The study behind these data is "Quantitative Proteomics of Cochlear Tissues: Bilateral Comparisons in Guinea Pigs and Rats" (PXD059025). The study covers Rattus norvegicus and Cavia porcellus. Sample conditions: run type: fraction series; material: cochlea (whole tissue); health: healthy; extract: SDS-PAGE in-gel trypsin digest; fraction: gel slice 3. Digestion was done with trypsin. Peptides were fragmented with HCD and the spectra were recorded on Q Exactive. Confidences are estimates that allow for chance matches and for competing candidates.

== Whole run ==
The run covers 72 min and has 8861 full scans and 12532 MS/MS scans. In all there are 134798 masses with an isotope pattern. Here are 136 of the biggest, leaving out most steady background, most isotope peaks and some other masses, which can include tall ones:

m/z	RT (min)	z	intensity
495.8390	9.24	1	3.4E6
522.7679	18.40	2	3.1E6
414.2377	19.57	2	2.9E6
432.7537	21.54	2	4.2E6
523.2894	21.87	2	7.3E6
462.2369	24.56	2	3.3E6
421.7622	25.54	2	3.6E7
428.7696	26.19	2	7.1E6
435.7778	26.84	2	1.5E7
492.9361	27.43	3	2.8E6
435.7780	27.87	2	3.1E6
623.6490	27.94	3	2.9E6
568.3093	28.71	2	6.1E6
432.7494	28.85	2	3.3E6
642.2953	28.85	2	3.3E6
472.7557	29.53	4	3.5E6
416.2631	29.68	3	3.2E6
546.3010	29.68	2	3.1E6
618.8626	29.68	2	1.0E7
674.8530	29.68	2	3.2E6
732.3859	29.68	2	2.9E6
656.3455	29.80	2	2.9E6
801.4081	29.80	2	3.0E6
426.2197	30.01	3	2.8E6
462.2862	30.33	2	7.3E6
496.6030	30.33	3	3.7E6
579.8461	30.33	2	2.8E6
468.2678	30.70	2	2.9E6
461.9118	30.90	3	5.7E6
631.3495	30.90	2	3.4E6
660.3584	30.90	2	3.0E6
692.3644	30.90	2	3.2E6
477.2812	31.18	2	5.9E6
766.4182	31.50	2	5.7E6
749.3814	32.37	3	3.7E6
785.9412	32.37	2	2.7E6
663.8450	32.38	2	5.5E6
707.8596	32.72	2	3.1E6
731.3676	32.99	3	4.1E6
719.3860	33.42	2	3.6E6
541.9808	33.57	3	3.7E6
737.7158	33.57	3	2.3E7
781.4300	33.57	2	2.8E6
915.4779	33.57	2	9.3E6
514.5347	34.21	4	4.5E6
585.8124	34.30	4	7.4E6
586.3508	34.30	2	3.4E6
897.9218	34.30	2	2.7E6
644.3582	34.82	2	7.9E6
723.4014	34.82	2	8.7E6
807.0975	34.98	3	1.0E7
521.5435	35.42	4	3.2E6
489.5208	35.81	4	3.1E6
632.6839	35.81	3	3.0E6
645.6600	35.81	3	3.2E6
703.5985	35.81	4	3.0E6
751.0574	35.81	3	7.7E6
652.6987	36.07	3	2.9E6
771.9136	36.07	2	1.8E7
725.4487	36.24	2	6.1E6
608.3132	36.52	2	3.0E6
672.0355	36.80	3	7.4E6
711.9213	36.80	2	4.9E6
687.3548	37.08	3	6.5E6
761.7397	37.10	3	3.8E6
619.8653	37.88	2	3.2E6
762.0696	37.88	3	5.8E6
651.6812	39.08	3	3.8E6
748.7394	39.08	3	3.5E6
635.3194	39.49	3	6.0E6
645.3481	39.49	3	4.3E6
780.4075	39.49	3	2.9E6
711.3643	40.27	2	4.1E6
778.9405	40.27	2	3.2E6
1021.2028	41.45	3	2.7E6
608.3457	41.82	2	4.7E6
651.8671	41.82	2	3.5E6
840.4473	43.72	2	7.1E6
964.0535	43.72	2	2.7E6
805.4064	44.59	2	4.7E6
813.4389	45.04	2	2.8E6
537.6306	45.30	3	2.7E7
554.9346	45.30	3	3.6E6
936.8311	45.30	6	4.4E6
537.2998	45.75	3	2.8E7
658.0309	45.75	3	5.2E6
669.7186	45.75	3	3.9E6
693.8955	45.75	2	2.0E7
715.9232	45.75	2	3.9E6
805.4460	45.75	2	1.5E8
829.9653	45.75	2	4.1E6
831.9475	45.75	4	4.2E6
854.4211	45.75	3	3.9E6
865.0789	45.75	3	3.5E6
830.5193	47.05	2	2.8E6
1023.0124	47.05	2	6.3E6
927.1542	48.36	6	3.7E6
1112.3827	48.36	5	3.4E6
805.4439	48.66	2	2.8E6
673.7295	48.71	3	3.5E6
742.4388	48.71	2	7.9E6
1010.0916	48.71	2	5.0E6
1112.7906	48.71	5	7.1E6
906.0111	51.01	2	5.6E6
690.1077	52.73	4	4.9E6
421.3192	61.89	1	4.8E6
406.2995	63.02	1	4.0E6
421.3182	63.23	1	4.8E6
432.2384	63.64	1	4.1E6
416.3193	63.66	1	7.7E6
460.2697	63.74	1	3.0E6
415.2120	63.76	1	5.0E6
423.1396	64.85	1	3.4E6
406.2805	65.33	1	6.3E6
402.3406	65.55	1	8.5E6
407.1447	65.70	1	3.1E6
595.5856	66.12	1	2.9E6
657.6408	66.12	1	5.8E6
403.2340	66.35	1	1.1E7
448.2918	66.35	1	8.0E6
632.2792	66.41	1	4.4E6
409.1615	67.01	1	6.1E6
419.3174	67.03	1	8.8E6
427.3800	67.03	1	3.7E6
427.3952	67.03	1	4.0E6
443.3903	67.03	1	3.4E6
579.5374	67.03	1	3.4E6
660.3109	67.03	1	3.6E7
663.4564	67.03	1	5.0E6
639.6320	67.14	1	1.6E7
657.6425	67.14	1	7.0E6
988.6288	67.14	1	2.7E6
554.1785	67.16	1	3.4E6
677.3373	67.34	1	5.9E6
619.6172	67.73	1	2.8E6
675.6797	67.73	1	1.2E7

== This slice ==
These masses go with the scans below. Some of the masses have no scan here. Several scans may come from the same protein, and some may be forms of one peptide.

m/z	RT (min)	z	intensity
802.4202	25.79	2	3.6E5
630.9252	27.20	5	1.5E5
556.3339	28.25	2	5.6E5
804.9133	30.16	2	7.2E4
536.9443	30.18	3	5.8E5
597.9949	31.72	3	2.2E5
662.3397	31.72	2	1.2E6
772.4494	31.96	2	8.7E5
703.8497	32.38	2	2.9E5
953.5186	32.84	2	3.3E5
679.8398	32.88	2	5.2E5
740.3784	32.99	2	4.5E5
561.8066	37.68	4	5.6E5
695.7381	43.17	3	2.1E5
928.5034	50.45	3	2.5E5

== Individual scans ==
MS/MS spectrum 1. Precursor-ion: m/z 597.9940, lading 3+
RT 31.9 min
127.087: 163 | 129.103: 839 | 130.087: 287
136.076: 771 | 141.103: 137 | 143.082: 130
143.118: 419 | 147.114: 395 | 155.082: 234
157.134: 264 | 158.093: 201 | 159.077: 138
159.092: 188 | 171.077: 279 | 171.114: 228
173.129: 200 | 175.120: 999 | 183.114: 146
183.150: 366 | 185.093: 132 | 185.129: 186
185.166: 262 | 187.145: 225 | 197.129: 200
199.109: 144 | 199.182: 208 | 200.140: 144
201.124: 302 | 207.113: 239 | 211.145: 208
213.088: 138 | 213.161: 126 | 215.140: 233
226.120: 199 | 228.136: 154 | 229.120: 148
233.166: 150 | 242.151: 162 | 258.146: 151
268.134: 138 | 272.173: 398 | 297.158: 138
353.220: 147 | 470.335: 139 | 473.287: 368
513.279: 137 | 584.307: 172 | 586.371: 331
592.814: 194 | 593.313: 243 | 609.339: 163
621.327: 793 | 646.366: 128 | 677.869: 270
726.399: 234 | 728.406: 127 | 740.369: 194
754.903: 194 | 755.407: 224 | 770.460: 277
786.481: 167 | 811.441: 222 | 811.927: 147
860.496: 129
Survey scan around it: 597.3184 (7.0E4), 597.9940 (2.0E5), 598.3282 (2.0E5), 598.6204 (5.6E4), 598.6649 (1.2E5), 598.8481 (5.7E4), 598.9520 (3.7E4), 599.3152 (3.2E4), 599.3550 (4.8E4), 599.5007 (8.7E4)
Candidate: GLP[Oxidation]GPLGPP[Oxidation]GDRGPIGFR
Posterior probability: 0.35
Lower-ranked matches: none found
Ion assignments:
ion	m/z
y1	175.12
y12^2+	621.33
a2	143.12
y13^2+	677.87
b13-18^2+	593.31
y14^2+	726.40
b2	171.11
y15^2+ isotope	755.41
y16^2+	811.44
y1-17	158.09
y11^2+	592.81
y15^2+	754.90
y11-17^2+	584.31
y6	646.37

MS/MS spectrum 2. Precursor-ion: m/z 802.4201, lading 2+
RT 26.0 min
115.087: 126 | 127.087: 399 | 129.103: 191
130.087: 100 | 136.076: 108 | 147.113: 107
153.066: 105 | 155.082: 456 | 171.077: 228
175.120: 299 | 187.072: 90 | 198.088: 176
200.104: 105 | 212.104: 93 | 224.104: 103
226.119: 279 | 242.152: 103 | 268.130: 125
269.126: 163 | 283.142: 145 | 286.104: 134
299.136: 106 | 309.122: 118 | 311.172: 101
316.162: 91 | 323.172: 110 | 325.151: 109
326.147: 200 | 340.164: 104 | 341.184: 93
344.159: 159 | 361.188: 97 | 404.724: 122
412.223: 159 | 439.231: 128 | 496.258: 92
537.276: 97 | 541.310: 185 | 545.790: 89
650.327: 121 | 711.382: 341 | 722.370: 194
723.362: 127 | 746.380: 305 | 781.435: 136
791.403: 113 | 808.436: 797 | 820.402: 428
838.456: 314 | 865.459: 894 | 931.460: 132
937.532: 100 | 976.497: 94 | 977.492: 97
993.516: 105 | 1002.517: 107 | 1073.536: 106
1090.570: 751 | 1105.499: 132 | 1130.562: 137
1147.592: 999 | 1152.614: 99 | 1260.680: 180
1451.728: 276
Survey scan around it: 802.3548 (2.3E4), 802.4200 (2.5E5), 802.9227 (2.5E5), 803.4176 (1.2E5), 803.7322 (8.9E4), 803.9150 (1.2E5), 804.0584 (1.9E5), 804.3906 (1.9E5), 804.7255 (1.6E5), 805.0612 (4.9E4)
Candidate: GSAGALGPQGPP[Oxidation]GPP[Oxidation]GVR
Posterior probability: 0.70
Lower-ranked matches: none found
Ion assignments:
ion	m/z
y12	1147.59
y9	865.46
y8	808.44
y11	1090.57
internal GP	155.08
internal GP-28	127.09
y7	711.38
y1	175.12
internal PQ	226.12
internal P[Oxidation]G	171.08
b5-18	326.15
y5	541.31
y13	1260.68
b3-18	198.09
b5	344.16
internal GPQ	283.14
y12-17	1130.56
b6-18	439.23
internal GPP[Oxidation]	268.13
y8-17	791.40
internal GPP[Oxidation]G	325.15
y11-17	1073.54
y10	993.52
internal AGA	200.10
internal GPQG	340.16
internal GAL	242.15
y11-17^2+	537.28
y10-17	976.50
b7-18	496.26
a5	316.16
y11^2+	545.79

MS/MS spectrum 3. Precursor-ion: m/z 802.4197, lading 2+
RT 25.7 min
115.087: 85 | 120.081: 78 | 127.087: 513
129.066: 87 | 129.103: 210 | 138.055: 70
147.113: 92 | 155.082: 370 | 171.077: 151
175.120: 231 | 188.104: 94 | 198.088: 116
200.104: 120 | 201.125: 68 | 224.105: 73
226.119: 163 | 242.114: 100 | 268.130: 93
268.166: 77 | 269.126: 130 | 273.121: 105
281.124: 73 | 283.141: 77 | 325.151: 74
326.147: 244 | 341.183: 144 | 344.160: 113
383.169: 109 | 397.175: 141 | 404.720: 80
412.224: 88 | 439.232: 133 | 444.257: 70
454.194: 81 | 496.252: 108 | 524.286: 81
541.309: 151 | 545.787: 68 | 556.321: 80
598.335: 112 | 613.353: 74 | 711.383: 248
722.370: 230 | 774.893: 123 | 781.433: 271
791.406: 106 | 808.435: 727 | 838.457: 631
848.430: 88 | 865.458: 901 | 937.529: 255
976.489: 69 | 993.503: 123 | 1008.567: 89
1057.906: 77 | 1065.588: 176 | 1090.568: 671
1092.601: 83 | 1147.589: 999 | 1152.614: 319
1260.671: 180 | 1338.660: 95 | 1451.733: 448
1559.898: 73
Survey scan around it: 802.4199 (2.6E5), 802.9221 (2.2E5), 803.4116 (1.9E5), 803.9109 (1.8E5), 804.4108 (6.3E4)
Candidate: GSAGALGPQGPP[Oxidation]GPP[Oxidation]GVR
Posterior probability: 0.75
Lower-ranked matches: none found
Ion assignments:
ion	m/z
y12	1147.59
y9	865.46
y8	808.44
y11	1090.57
internal GP-28	127.09
internal GP	155.08
y7	711.38
b5-18	326.15
y1	175.12
y13	1260.67
internal PQ	226.12
internal P[Oxidation]G	171.08
y5	541.31
b6-18	439.23
y10	993.50
internal AGA	200.10
b3-18	198.09
b5	344.16
y6	598.34
b7-18	496.25
y8-17	791.41
b4	273.12
a3	188.10
internal GPP[Oxidation]	268.13
y9-17	848.43
internal AG	129.07
y5-17	524.29
internal LGP	268.17
internal GPQ	283.14
internal GPP[Oxidation]G	325.15
y4	444.26
y10-17	976.49
y11^2+	545.79

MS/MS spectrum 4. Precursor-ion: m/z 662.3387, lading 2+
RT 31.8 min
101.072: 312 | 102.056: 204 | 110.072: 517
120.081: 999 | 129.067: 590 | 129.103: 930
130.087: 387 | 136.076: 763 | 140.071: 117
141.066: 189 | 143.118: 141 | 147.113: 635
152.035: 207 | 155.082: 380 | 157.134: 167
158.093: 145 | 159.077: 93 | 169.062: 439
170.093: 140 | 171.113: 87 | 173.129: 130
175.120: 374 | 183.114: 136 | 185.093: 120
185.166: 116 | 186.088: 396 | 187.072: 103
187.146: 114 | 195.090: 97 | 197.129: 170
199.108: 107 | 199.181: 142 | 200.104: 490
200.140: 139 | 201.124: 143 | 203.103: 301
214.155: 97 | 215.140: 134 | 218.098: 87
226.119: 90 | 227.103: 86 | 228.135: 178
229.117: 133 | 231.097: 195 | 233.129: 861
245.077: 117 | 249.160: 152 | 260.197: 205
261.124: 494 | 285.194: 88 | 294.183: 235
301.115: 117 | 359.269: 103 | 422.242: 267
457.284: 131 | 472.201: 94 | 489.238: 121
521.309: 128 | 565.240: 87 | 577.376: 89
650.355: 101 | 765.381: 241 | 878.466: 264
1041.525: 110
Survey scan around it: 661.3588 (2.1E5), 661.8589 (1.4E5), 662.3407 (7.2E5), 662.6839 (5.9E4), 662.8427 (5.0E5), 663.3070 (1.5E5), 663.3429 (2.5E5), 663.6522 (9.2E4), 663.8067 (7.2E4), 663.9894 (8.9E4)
Candidate: GQPYIDEVGAFK
Posterior probability: 0.99
Lower-ranked matches: none found
Ion assignments:
ion	m/z
imm(F)	120.08
y1-18	129.10
imm(Y)	136.08
y1	147.11
b2-17	169.06
b2	186.09
y1-17	130.09
imm(Q)	101.07
y4	422.24
y8	878.47
y7	765.38
y2	294.18
imm(E)	102.06
internal VGA	228.14
a2	158.09
y5	521.31
internal PYID	489.24
y9	1041.53
y6	650.36

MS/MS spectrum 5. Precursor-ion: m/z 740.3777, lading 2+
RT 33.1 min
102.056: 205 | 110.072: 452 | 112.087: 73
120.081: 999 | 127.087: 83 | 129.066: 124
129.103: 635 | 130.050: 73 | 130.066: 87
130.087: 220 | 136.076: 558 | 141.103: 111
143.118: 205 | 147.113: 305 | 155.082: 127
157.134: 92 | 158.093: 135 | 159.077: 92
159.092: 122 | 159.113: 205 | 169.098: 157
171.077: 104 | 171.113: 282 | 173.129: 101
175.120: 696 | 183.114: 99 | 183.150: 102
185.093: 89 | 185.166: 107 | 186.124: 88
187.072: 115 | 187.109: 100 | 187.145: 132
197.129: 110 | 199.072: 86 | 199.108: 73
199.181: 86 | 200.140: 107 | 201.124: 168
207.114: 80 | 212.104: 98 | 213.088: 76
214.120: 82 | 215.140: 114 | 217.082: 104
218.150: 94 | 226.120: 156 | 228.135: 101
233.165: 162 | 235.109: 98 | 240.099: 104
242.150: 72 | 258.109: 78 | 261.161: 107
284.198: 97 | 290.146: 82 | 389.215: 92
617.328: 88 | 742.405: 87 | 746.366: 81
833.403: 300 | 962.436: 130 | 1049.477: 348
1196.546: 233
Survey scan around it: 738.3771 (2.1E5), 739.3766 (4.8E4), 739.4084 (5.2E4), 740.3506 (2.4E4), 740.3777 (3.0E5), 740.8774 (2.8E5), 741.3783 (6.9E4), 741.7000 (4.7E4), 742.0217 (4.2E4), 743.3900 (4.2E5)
Candidate: IGIFSESEEVVDR
Posterior probability: 0.99
Lower-ranked matches: none found
Ion assignments:
ion	m/z
imm(F)	120.08
y1	175.12
y9	1049.48
y7	833.40
b2	171.11
y10	1196.55
a2	143.12
imm(E)	102.06
y1-17	158.09
y8	962.44
b3	284.20
y3	389.22
y5	617.33
y2	290.15
y6	746.37
imm(R-17)	112.09

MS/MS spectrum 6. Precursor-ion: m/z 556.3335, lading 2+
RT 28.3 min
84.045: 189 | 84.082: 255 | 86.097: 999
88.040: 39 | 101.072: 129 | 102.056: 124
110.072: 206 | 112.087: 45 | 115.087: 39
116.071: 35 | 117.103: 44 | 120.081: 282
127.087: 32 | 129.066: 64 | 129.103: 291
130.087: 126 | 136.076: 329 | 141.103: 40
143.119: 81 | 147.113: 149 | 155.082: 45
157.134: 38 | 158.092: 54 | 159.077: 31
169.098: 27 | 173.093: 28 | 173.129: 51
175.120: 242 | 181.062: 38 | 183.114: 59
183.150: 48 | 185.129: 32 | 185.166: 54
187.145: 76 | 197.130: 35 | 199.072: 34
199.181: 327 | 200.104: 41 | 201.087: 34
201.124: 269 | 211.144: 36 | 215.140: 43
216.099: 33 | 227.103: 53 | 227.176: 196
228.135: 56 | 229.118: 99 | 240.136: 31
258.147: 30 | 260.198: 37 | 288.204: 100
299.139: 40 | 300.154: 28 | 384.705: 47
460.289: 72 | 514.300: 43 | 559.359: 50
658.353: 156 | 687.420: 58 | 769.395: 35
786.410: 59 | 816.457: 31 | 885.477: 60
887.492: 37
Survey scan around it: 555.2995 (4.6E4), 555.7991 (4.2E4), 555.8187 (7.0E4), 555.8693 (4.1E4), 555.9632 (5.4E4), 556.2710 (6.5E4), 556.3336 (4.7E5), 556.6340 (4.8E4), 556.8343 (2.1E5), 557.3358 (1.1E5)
Candidate: LLVQGSPELR
Posterior probability: 0.99
Lower-ranked matches: none found
Ion assignments:
ion	m/z
imm(L/I)	86.10
a2	199.18
y1	175.12
b2	227.18
imm(E-18)	84.05
y6	658.35
imm(Q)	101.07
imm(E)	102.06
y2	288.20
y8	885.48
y7	786.41
y1-17	158.09
y7-18^2+	384.71
imm(R-17)	112.09
y4	514.30

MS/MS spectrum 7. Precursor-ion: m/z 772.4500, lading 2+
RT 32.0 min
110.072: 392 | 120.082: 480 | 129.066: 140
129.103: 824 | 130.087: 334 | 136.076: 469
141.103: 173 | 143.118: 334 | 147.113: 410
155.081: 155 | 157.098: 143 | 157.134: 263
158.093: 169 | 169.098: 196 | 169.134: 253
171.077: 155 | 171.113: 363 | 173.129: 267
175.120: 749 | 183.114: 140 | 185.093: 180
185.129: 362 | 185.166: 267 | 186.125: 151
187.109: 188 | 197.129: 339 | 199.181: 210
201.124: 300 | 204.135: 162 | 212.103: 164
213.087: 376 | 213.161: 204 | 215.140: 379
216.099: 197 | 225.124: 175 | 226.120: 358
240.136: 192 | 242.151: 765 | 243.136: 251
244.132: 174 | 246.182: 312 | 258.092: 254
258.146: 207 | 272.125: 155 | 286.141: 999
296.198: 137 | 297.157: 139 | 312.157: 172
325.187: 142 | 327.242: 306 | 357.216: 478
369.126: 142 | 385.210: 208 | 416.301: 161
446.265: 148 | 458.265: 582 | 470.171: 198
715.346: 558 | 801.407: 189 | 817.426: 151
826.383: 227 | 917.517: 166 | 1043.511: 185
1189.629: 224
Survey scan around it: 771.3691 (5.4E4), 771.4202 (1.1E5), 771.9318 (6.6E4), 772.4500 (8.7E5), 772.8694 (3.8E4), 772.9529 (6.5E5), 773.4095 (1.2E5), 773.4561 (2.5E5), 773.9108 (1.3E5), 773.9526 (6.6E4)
Candidate: ALGIVATTGVNTEIGK
Posterior probability: 0.90
Lower-ranked matches: none found
Ion assignments:
ion	m/z
y1-18	129.10
b3	242.15
y1	147.11
b2	185.13
y1-17	130.09
a2	157.13
y2-17	187.11
y2	204.14
y2-18	186.13
y4	446.27
Probable second peptide in the scan: LGDVISIQPC[Carbamidomethyl]PDVK [z=2] - b2 171.11, y2 246.18, b3 286.14, b4 385.21, y4 458.27, y6 715.35

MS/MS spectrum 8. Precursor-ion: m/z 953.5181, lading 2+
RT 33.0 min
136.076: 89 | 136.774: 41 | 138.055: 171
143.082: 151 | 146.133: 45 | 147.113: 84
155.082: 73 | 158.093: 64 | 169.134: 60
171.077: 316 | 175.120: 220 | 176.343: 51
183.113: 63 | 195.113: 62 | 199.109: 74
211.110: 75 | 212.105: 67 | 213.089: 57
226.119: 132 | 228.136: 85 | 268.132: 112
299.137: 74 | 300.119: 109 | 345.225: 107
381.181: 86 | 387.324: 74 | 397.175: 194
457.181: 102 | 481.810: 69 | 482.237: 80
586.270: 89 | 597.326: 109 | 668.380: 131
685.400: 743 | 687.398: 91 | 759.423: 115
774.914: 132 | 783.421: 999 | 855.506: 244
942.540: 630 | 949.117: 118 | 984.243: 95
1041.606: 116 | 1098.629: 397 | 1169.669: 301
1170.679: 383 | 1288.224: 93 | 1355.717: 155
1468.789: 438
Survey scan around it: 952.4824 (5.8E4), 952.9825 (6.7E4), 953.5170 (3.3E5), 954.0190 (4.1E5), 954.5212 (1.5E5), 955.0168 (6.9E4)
Candidate: GLP[Oxidation]GPP[Oxidation]GEAGVSGLP[Oxidation]GGIGLR
Posterior probability: 0.70
Lower-ranked matches: none found
Ion assignments:
ion	m/z
y17^2+	783.42
y7	685.40
y10	942.54
y16	1468.79
y12	1098.63
y13 isotope	1170.68
internal P[Oxidation]G	171.08
y13	1169.67
y9	855.51
y1	175.12
internal PP[Oxidation]GE	397.18
y15	1355.72
internal P[Oxidation]G-28	143.08
y17-17^2+	774.91
y7-17	668.38
y11	1041.61
internal P[Oxidation]GP	268.13
internal P[Oxidation]GE	300.12
y3	345.23
internal AGV	228.14
internal PP[Oxidation]	211.11
internal GP	155.08
y1-17	158.09
internal PP[Oxidation]-28	183.11

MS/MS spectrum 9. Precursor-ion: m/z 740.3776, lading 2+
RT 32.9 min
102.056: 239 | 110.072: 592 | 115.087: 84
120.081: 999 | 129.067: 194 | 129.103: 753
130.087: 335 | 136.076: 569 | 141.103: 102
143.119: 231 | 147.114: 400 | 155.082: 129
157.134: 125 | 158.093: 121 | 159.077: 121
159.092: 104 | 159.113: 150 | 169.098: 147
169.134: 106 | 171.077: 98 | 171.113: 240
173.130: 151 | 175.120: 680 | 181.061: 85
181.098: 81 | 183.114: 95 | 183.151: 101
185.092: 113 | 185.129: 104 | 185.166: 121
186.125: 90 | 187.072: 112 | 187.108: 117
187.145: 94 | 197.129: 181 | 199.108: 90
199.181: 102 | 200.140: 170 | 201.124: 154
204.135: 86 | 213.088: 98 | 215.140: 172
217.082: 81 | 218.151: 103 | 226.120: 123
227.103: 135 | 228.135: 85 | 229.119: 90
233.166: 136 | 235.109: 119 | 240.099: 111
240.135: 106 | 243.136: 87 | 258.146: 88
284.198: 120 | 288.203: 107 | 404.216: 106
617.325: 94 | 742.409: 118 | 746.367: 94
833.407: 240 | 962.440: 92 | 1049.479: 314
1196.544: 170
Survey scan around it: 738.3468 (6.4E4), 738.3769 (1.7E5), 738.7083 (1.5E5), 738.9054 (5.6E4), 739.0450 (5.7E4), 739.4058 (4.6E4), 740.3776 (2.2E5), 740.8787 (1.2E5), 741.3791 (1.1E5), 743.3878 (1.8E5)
Same precursor as scan 5 and at about the same time. Shared peaks include that scan's b3, y1, y5, y6, y7, y8, y9 and y10.
Candidate: IGIFSESEEVVDR
Posterior probability: 0.99
Lower-ranked matches: none found
Ion assignments:
ion	m/z
imm(F)	120.08
y1	175.12
y9	1049.48
b2	171.11
y7	833.41
imm(E)	102.06
a2	143.12
y10	1196.54
y1-17	158.09
b3	284.20
y5	617.33
y6	746.37
y8	962.44

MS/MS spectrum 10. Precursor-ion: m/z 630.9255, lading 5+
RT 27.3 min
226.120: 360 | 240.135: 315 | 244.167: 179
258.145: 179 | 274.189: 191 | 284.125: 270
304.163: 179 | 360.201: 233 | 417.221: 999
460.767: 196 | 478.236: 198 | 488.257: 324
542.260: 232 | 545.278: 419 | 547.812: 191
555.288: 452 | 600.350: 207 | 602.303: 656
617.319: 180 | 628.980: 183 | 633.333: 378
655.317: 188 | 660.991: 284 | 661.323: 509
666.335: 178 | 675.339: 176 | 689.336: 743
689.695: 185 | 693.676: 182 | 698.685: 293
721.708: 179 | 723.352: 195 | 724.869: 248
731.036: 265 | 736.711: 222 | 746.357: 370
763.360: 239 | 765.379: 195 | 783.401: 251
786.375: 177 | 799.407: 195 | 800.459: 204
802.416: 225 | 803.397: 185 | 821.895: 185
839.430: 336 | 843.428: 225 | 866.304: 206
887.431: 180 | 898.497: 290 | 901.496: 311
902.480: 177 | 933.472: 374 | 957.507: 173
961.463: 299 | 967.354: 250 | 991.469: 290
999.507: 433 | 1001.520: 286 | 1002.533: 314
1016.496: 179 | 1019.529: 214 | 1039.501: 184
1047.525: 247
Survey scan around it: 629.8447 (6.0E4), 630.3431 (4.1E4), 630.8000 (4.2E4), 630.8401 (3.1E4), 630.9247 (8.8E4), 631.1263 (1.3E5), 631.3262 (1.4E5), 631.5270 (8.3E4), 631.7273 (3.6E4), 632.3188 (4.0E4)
Candidate: GTPPPGEPELGRPGSERPEHTGLLSGGAGGGAR
Posterior probability: 0.90
Lower-ranked matches: none found
Ion assignments:
ion	m/z
y5	417.22
y9	689.34
y8	602.30
y15-18^2+	661.32
y7	545.28
y20^2+	933.47
y6	488.26
internal LSG-18	240.14
internal PGE	284.13
y4	360.20
y10	802.42
b20^2+	1039.50
internal LSG	258.15

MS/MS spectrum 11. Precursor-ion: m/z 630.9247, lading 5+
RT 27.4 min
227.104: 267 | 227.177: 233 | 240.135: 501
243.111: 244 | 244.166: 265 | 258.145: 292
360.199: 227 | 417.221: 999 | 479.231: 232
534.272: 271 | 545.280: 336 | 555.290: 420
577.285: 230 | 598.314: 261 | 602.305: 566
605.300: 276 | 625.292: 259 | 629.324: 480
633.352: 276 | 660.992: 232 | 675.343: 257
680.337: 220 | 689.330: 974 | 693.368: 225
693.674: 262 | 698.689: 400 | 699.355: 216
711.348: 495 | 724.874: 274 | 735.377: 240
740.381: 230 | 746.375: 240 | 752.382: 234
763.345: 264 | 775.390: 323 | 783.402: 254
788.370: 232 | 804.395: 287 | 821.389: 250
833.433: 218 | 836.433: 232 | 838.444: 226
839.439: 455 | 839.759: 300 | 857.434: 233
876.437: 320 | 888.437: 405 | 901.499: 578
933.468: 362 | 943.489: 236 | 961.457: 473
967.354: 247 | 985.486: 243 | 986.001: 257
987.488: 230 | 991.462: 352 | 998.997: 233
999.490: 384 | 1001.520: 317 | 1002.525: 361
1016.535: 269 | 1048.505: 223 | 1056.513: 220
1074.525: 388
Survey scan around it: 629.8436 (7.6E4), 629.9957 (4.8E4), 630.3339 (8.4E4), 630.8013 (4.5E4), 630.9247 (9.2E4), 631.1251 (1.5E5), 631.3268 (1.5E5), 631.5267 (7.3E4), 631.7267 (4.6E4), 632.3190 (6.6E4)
The same precursor as scan 10 and at about the same time. Shared peaks include that scan's y4, y5, y7, y8, y9 and y20^2+.
Candidate: GTPPPGEPELGRPGSERPEHTGLLSGGAGGGAR
Posterior probability: 0.60
Lower-ranked matches: none found
Ion assignments:
ion	m/z
y5	417.22
y9	689.33
y8	602.31
b27^3+	888.44
y20^2+	933.47
y7	545.28
y4	360.20

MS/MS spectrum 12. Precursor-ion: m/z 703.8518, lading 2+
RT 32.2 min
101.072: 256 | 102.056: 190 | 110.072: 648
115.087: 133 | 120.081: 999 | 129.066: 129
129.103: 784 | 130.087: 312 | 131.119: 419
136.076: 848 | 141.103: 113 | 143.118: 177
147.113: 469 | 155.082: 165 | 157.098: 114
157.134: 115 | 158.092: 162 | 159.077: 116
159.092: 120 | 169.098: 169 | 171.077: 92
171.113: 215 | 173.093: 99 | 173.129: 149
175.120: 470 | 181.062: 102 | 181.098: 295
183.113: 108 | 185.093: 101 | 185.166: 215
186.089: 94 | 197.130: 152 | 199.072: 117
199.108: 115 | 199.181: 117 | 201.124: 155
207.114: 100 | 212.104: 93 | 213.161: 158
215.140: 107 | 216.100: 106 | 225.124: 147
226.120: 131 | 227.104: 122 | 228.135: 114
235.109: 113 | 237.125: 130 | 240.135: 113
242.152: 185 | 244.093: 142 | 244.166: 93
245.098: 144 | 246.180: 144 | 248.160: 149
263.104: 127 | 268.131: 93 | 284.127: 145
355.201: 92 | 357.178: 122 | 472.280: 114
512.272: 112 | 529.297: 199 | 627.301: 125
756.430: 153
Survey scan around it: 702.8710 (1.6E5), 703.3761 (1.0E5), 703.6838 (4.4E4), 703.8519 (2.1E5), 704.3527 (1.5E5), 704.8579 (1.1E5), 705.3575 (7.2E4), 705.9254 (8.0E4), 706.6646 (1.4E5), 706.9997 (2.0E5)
Candidate: LQDFYIDTYTK
Posterior probability: 0.99
Lower-ranked matches: none found
Ion assignments:
ion	m/z
imm(F)	120.08
imm(Y)	136.08
y1-18	129.10
y1	147.11
y1-17	130.09
imm(Q)	101.07
b2	242.15
y2	248.16
b2-17	225.12
y5	627.30
b3	357.18
y4	512.27

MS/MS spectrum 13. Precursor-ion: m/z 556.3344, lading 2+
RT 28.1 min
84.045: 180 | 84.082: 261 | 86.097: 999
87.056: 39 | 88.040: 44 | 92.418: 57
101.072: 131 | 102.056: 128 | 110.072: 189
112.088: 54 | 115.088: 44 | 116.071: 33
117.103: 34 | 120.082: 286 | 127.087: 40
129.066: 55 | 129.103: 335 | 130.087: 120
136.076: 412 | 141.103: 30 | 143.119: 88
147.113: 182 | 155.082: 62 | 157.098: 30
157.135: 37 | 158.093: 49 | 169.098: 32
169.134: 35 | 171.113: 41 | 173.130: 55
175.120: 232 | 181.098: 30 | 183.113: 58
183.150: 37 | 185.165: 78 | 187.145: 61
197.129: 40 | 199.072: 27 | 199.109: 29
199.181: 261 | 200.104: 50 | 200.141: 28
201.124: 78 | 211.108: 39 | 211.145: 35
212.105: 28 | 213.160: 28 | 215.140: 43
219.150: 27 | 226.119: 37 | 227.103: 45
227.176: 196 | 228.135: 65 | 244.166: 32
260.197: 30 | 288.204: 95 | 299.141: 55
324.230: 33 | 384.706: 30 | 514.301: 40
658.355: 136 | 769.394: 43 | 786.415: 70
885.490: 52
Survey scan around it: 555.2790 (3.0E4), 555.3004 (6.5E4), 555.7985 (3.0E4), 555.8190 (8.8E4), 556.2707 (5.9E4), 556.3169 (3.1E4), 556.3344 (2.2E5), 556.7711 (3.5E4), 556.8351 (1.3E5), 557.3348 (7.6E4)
The same precursor as scan 6 and at about the same time. Recurring here: scan 6's b2, y1, y2, y4, y6, y7 and y8.
Candidate: LLVQGSPELR
Posterior probability: 0.99
Lower-ranked matches: none found
Ion assignments:
ion	m/z
imm(L/I)	86.10
a2	199.18
y1	175.12
b2	227.18
imm(E-18)	84.05
y6	658.36
imm(Q)	101.07
imm(E)	102.06
y2	288.20
y7	786.42
imm(R-17)	112.09
y8	885.49
y1-17	158.09
y7-17	769.39
y4	514.30
y7-18^2+	384.71

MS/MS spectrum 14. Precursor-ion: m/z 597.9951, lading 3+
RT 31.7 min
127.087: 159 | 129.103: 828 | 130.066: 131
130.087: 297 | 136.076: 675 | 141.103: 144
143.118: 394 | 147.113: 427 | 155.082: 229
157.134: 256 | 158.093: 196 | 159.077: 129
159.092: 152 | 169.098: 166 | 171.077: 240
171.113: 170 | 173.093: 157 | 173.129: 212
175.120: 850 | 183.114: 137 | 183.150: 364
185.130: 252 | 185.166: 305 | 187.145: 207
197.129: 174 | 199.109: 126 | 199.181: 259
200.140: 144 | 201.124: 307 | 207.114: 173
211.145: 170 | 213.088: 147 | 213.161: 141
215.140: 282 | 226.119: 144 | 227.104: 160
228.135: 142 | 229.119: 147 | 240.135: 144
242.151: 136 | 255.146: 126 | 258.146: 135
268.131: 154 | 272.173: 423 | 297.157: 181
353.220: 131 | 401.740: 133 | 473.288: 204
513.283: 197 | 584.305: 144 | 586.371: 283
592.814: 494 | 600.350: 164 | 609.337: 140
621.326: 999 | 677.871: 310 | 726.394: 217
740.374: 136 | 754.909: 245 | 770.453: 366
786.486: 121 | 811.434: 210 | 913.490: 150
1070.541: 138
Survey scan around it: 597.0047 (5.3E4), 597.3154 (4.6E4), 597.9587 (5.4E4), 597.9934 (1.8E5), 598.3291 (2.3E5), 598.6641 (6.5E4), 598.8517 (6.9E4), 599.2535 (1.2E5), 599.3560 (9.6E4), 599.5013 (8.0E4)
Candidate: GLP[Oxidation]GPLGPP[Oxidation]GDRGPIGFR
Posterior probability: 0.40
Lower-ranked matches: none found
Ion assignments:
ion	m/z
y12^2+	621.33
y1	175.12
y11^2+	592.81
a2	143.12
y13^2+	677.87
y15^2+	754.91
y14^2+	726.39
y16^2+	811.43
y1-17	158.09
b2	171.11
internal P[Oxidation]GP	268.13
y11-17^2+	584.31
y10-17	1070.54
y7^2+	401.74

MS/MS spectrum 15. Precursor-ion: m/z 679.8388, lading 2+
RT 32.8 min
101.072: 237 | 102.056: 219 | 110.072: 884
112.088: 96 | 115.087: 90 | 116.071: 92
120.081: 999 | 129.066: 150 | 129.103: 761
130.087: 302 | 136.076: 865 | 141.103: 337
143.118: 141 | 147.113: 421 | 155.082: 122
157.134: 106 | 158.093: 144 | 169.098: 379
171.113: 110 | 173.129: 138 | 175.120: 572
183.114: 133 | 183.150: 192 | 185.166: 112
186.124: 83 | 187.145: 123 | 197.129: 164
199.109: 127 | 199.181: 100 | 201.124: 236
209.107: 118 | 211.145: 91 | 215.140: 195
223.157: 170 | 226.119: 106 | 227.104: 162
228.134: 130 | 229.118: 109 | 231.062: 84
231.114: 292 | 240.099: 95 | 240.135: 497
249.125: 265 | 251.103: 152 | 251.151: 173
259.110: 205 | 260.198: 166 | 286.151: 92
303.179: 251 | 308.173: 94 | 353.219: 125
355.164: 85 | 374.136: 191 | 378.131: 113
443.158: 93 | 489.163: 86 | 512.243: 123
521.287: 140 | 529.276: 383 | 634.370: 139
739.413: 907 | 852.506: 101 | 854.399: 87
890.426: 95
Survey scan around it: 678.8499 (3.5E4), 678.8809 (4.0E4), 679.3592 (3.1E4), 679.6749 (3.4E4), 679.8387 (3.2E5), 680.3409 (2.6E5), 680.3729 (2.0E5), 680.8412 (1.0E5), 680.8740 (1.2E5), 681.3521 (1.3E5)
Candidate: EFDDLPLPEQR
Posterior probability: 0.90
Lower-ranked matches: none found
Ion assignments:
ion	m/z
imm(F)	120.08
y6	739.41
y1	175.12
y4	529.28
a2	249.13
y2	303.18
imm(Q)	101.07
a1	102.06
b2-18	259.11
b3-18	374.14
y1-17	158.09
internal FDD	378.13
y7	852.51
imm(R-17)	112.09
y2-17	286.15
b4-18	489.16
internal PEQ	355.16

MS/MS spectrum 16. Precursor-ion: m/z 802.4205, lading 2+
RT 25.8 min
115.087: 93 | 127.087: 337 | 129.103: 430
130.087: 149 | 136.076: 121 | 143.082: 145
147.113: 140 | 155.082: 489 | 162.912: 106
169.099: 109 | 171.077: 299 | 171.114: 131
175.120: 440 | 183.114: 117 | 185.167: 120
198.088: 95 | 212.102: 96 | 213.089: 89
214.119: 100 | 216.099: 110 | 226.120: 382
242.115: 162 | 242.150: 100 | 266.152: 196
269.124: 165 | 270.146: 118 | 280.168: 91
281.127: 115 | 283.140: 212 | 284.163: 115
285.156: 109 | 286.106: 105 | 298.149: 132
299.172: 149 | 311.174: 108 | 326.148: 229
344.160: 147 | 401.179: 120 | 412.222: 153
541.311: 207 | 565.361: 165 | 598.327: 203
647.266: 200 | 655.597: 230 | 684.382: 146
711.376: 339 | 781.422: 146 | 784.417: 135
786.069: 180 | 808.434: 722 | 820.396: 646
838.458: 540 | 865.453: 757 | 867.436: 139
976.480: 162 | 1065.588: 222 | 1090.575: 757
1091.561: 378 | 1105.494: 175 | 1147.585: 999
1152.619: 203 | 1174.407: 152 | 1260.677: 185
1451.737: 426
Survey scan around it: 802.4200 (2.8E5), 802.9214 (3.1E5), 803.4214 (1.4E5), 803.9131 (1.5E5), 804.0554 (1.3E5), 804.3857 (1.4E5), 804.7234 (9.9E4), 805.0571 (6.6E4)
Candidate: GSAGALGPQGPP[Oxidation]GPP[Oxidation]GVR
Posterior probability: 0.70
Lower-ranked matches: none found
Ion assignments:
ion	m/z
y12	1147.59
y9	865.45
y11	1090.58
y8	808.43
y1	175.12
y7	711.38
b5-18	326.15
internal GPQ	283.14
y5	541.31
y6	598.33
y13	1260.68
y10-17	976.48
internal GALG	299.17
b5	344.16
internal P[Oxidation]GV	270.15
b3	216.10
internal GAL	242.15
b3-18	198.09

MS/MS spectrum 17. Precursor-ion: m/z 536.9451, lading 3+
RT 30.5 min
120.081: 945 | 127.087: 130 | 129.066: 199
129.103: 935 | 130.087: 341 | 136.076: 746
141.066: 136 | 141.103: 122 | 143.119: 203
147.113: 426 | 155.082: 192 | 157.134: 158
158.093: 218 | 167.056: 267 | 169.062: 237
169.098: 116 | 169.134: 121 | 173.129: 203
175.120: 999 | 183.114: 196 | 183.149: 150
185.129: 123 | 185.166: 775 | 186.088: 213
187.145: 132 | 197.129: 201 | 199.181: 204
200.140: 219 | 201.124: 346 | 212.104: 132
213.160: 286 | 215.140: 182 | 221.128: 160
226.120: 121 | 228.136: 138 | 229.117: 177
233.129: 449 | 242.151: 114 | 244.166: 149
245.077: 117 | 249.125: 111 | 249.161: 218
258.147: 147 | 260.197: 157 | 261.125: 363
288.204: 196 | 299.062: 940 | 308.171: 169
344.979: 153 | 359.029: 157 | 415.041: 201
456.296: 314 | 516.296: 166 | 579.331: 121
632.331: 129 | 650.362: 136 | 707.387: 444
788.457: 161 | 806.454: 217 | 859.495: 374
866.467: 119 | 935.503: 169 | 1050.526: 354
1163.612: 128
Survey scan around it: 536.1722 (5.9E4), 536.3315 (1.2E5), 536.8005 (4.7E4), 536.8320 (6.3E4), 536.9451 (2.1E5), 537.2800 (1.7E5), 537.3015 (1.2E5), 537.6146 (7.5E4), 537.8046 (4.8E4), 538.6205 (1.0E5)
Compared with scan 4, the neutral mass is about 285.15 Da heavier. Shared peaks include scan 4's b2. Moved by the same mass: scan 4's y2 to 579.33 (y4 here), y4 to 707.39 (y6 here), y5 to 806.45 (y7 here), y6 to 935.50 (y8 here), y7 to 1050.53 (y9 here).
Candidate: GQPYIDEVGAFKER
Posterior probability: 0.99
Lower-ranked matches: none found
Ion assignments:
ion	m/z
y1	175.12
imm(F)	120.08
imm(Y)	136.08
y6	707.39
y9	1050.53
b2-17	169.06
a2	158.09
y7	806.45
b2	186.09
y8	935.50
internal VGA	228.14
y5	650.36
y10	1163.61
y4	579.33

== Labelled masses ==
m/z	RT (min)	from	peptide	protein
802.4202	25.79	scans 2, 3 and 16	GSAGALGPQGPP[Oxidation]GPP[Oxidation]GVR (uncertain)	Col9a3, if the peptide is right
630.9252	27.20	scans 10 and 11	GTPPPGEPELGRPGSERPEHTGLLSGGAGGGAR	BCAM
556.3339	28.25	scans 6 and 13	LLVQGSPELR	BCAM
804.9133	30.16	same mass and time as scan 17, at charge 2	GQPYIDEVGAFKER	MPZ
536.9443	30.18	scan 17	GQPYIDEVGAFKER	MPZ
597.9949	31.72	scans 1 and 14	GLP[Oxidation]GPLGPP[Oxidation]GDRGPIGFR (only a guess)	Col9a3, if the peptide is right
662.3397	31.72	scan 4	GQPYIDEVGAFK	MPZ
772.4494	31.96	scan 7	ALGIVATTGVNTEIGK	ATP2A1
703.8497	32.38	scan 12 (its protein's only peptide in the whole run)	LQDFYIDTYTK	CD9 (rests on one peptide)
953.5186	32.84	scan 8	GLP[Oxidation]GPP[Oxidation]GEAGVSGLP[Oxidation]GGIGLR (uncertain)	Col9a3, if the peptide is right
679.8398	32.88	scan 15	EFDDLPLPEQR	ATP2A1
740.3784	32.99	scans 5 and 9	IGIFSESEEVVDR	ATP2A1
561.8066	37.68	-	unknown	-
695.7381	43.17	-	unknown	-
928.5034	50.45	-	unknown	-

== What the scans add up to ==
- Scans 4 and 17: 2 peptides of Myelin protein P0 (MPZ, H0WE32). These scans cover residues 85-98 of its 248 residues.
- Scans 5, 7, 9 and 15: 3 peptides of Calcium-transporting ATPase (ATP2A1, H0UXI0). These scans cover residues 219-234, 639-651 and 657-667 of its 1001 residues.
- Scans 6, 10 and 13: 2 peptides of Basal cell adhesion molecule (BCAM, H0VP15). These scans cover residues 442-451 and 586-618 of its 628 residues. Scan 11 may belong here too.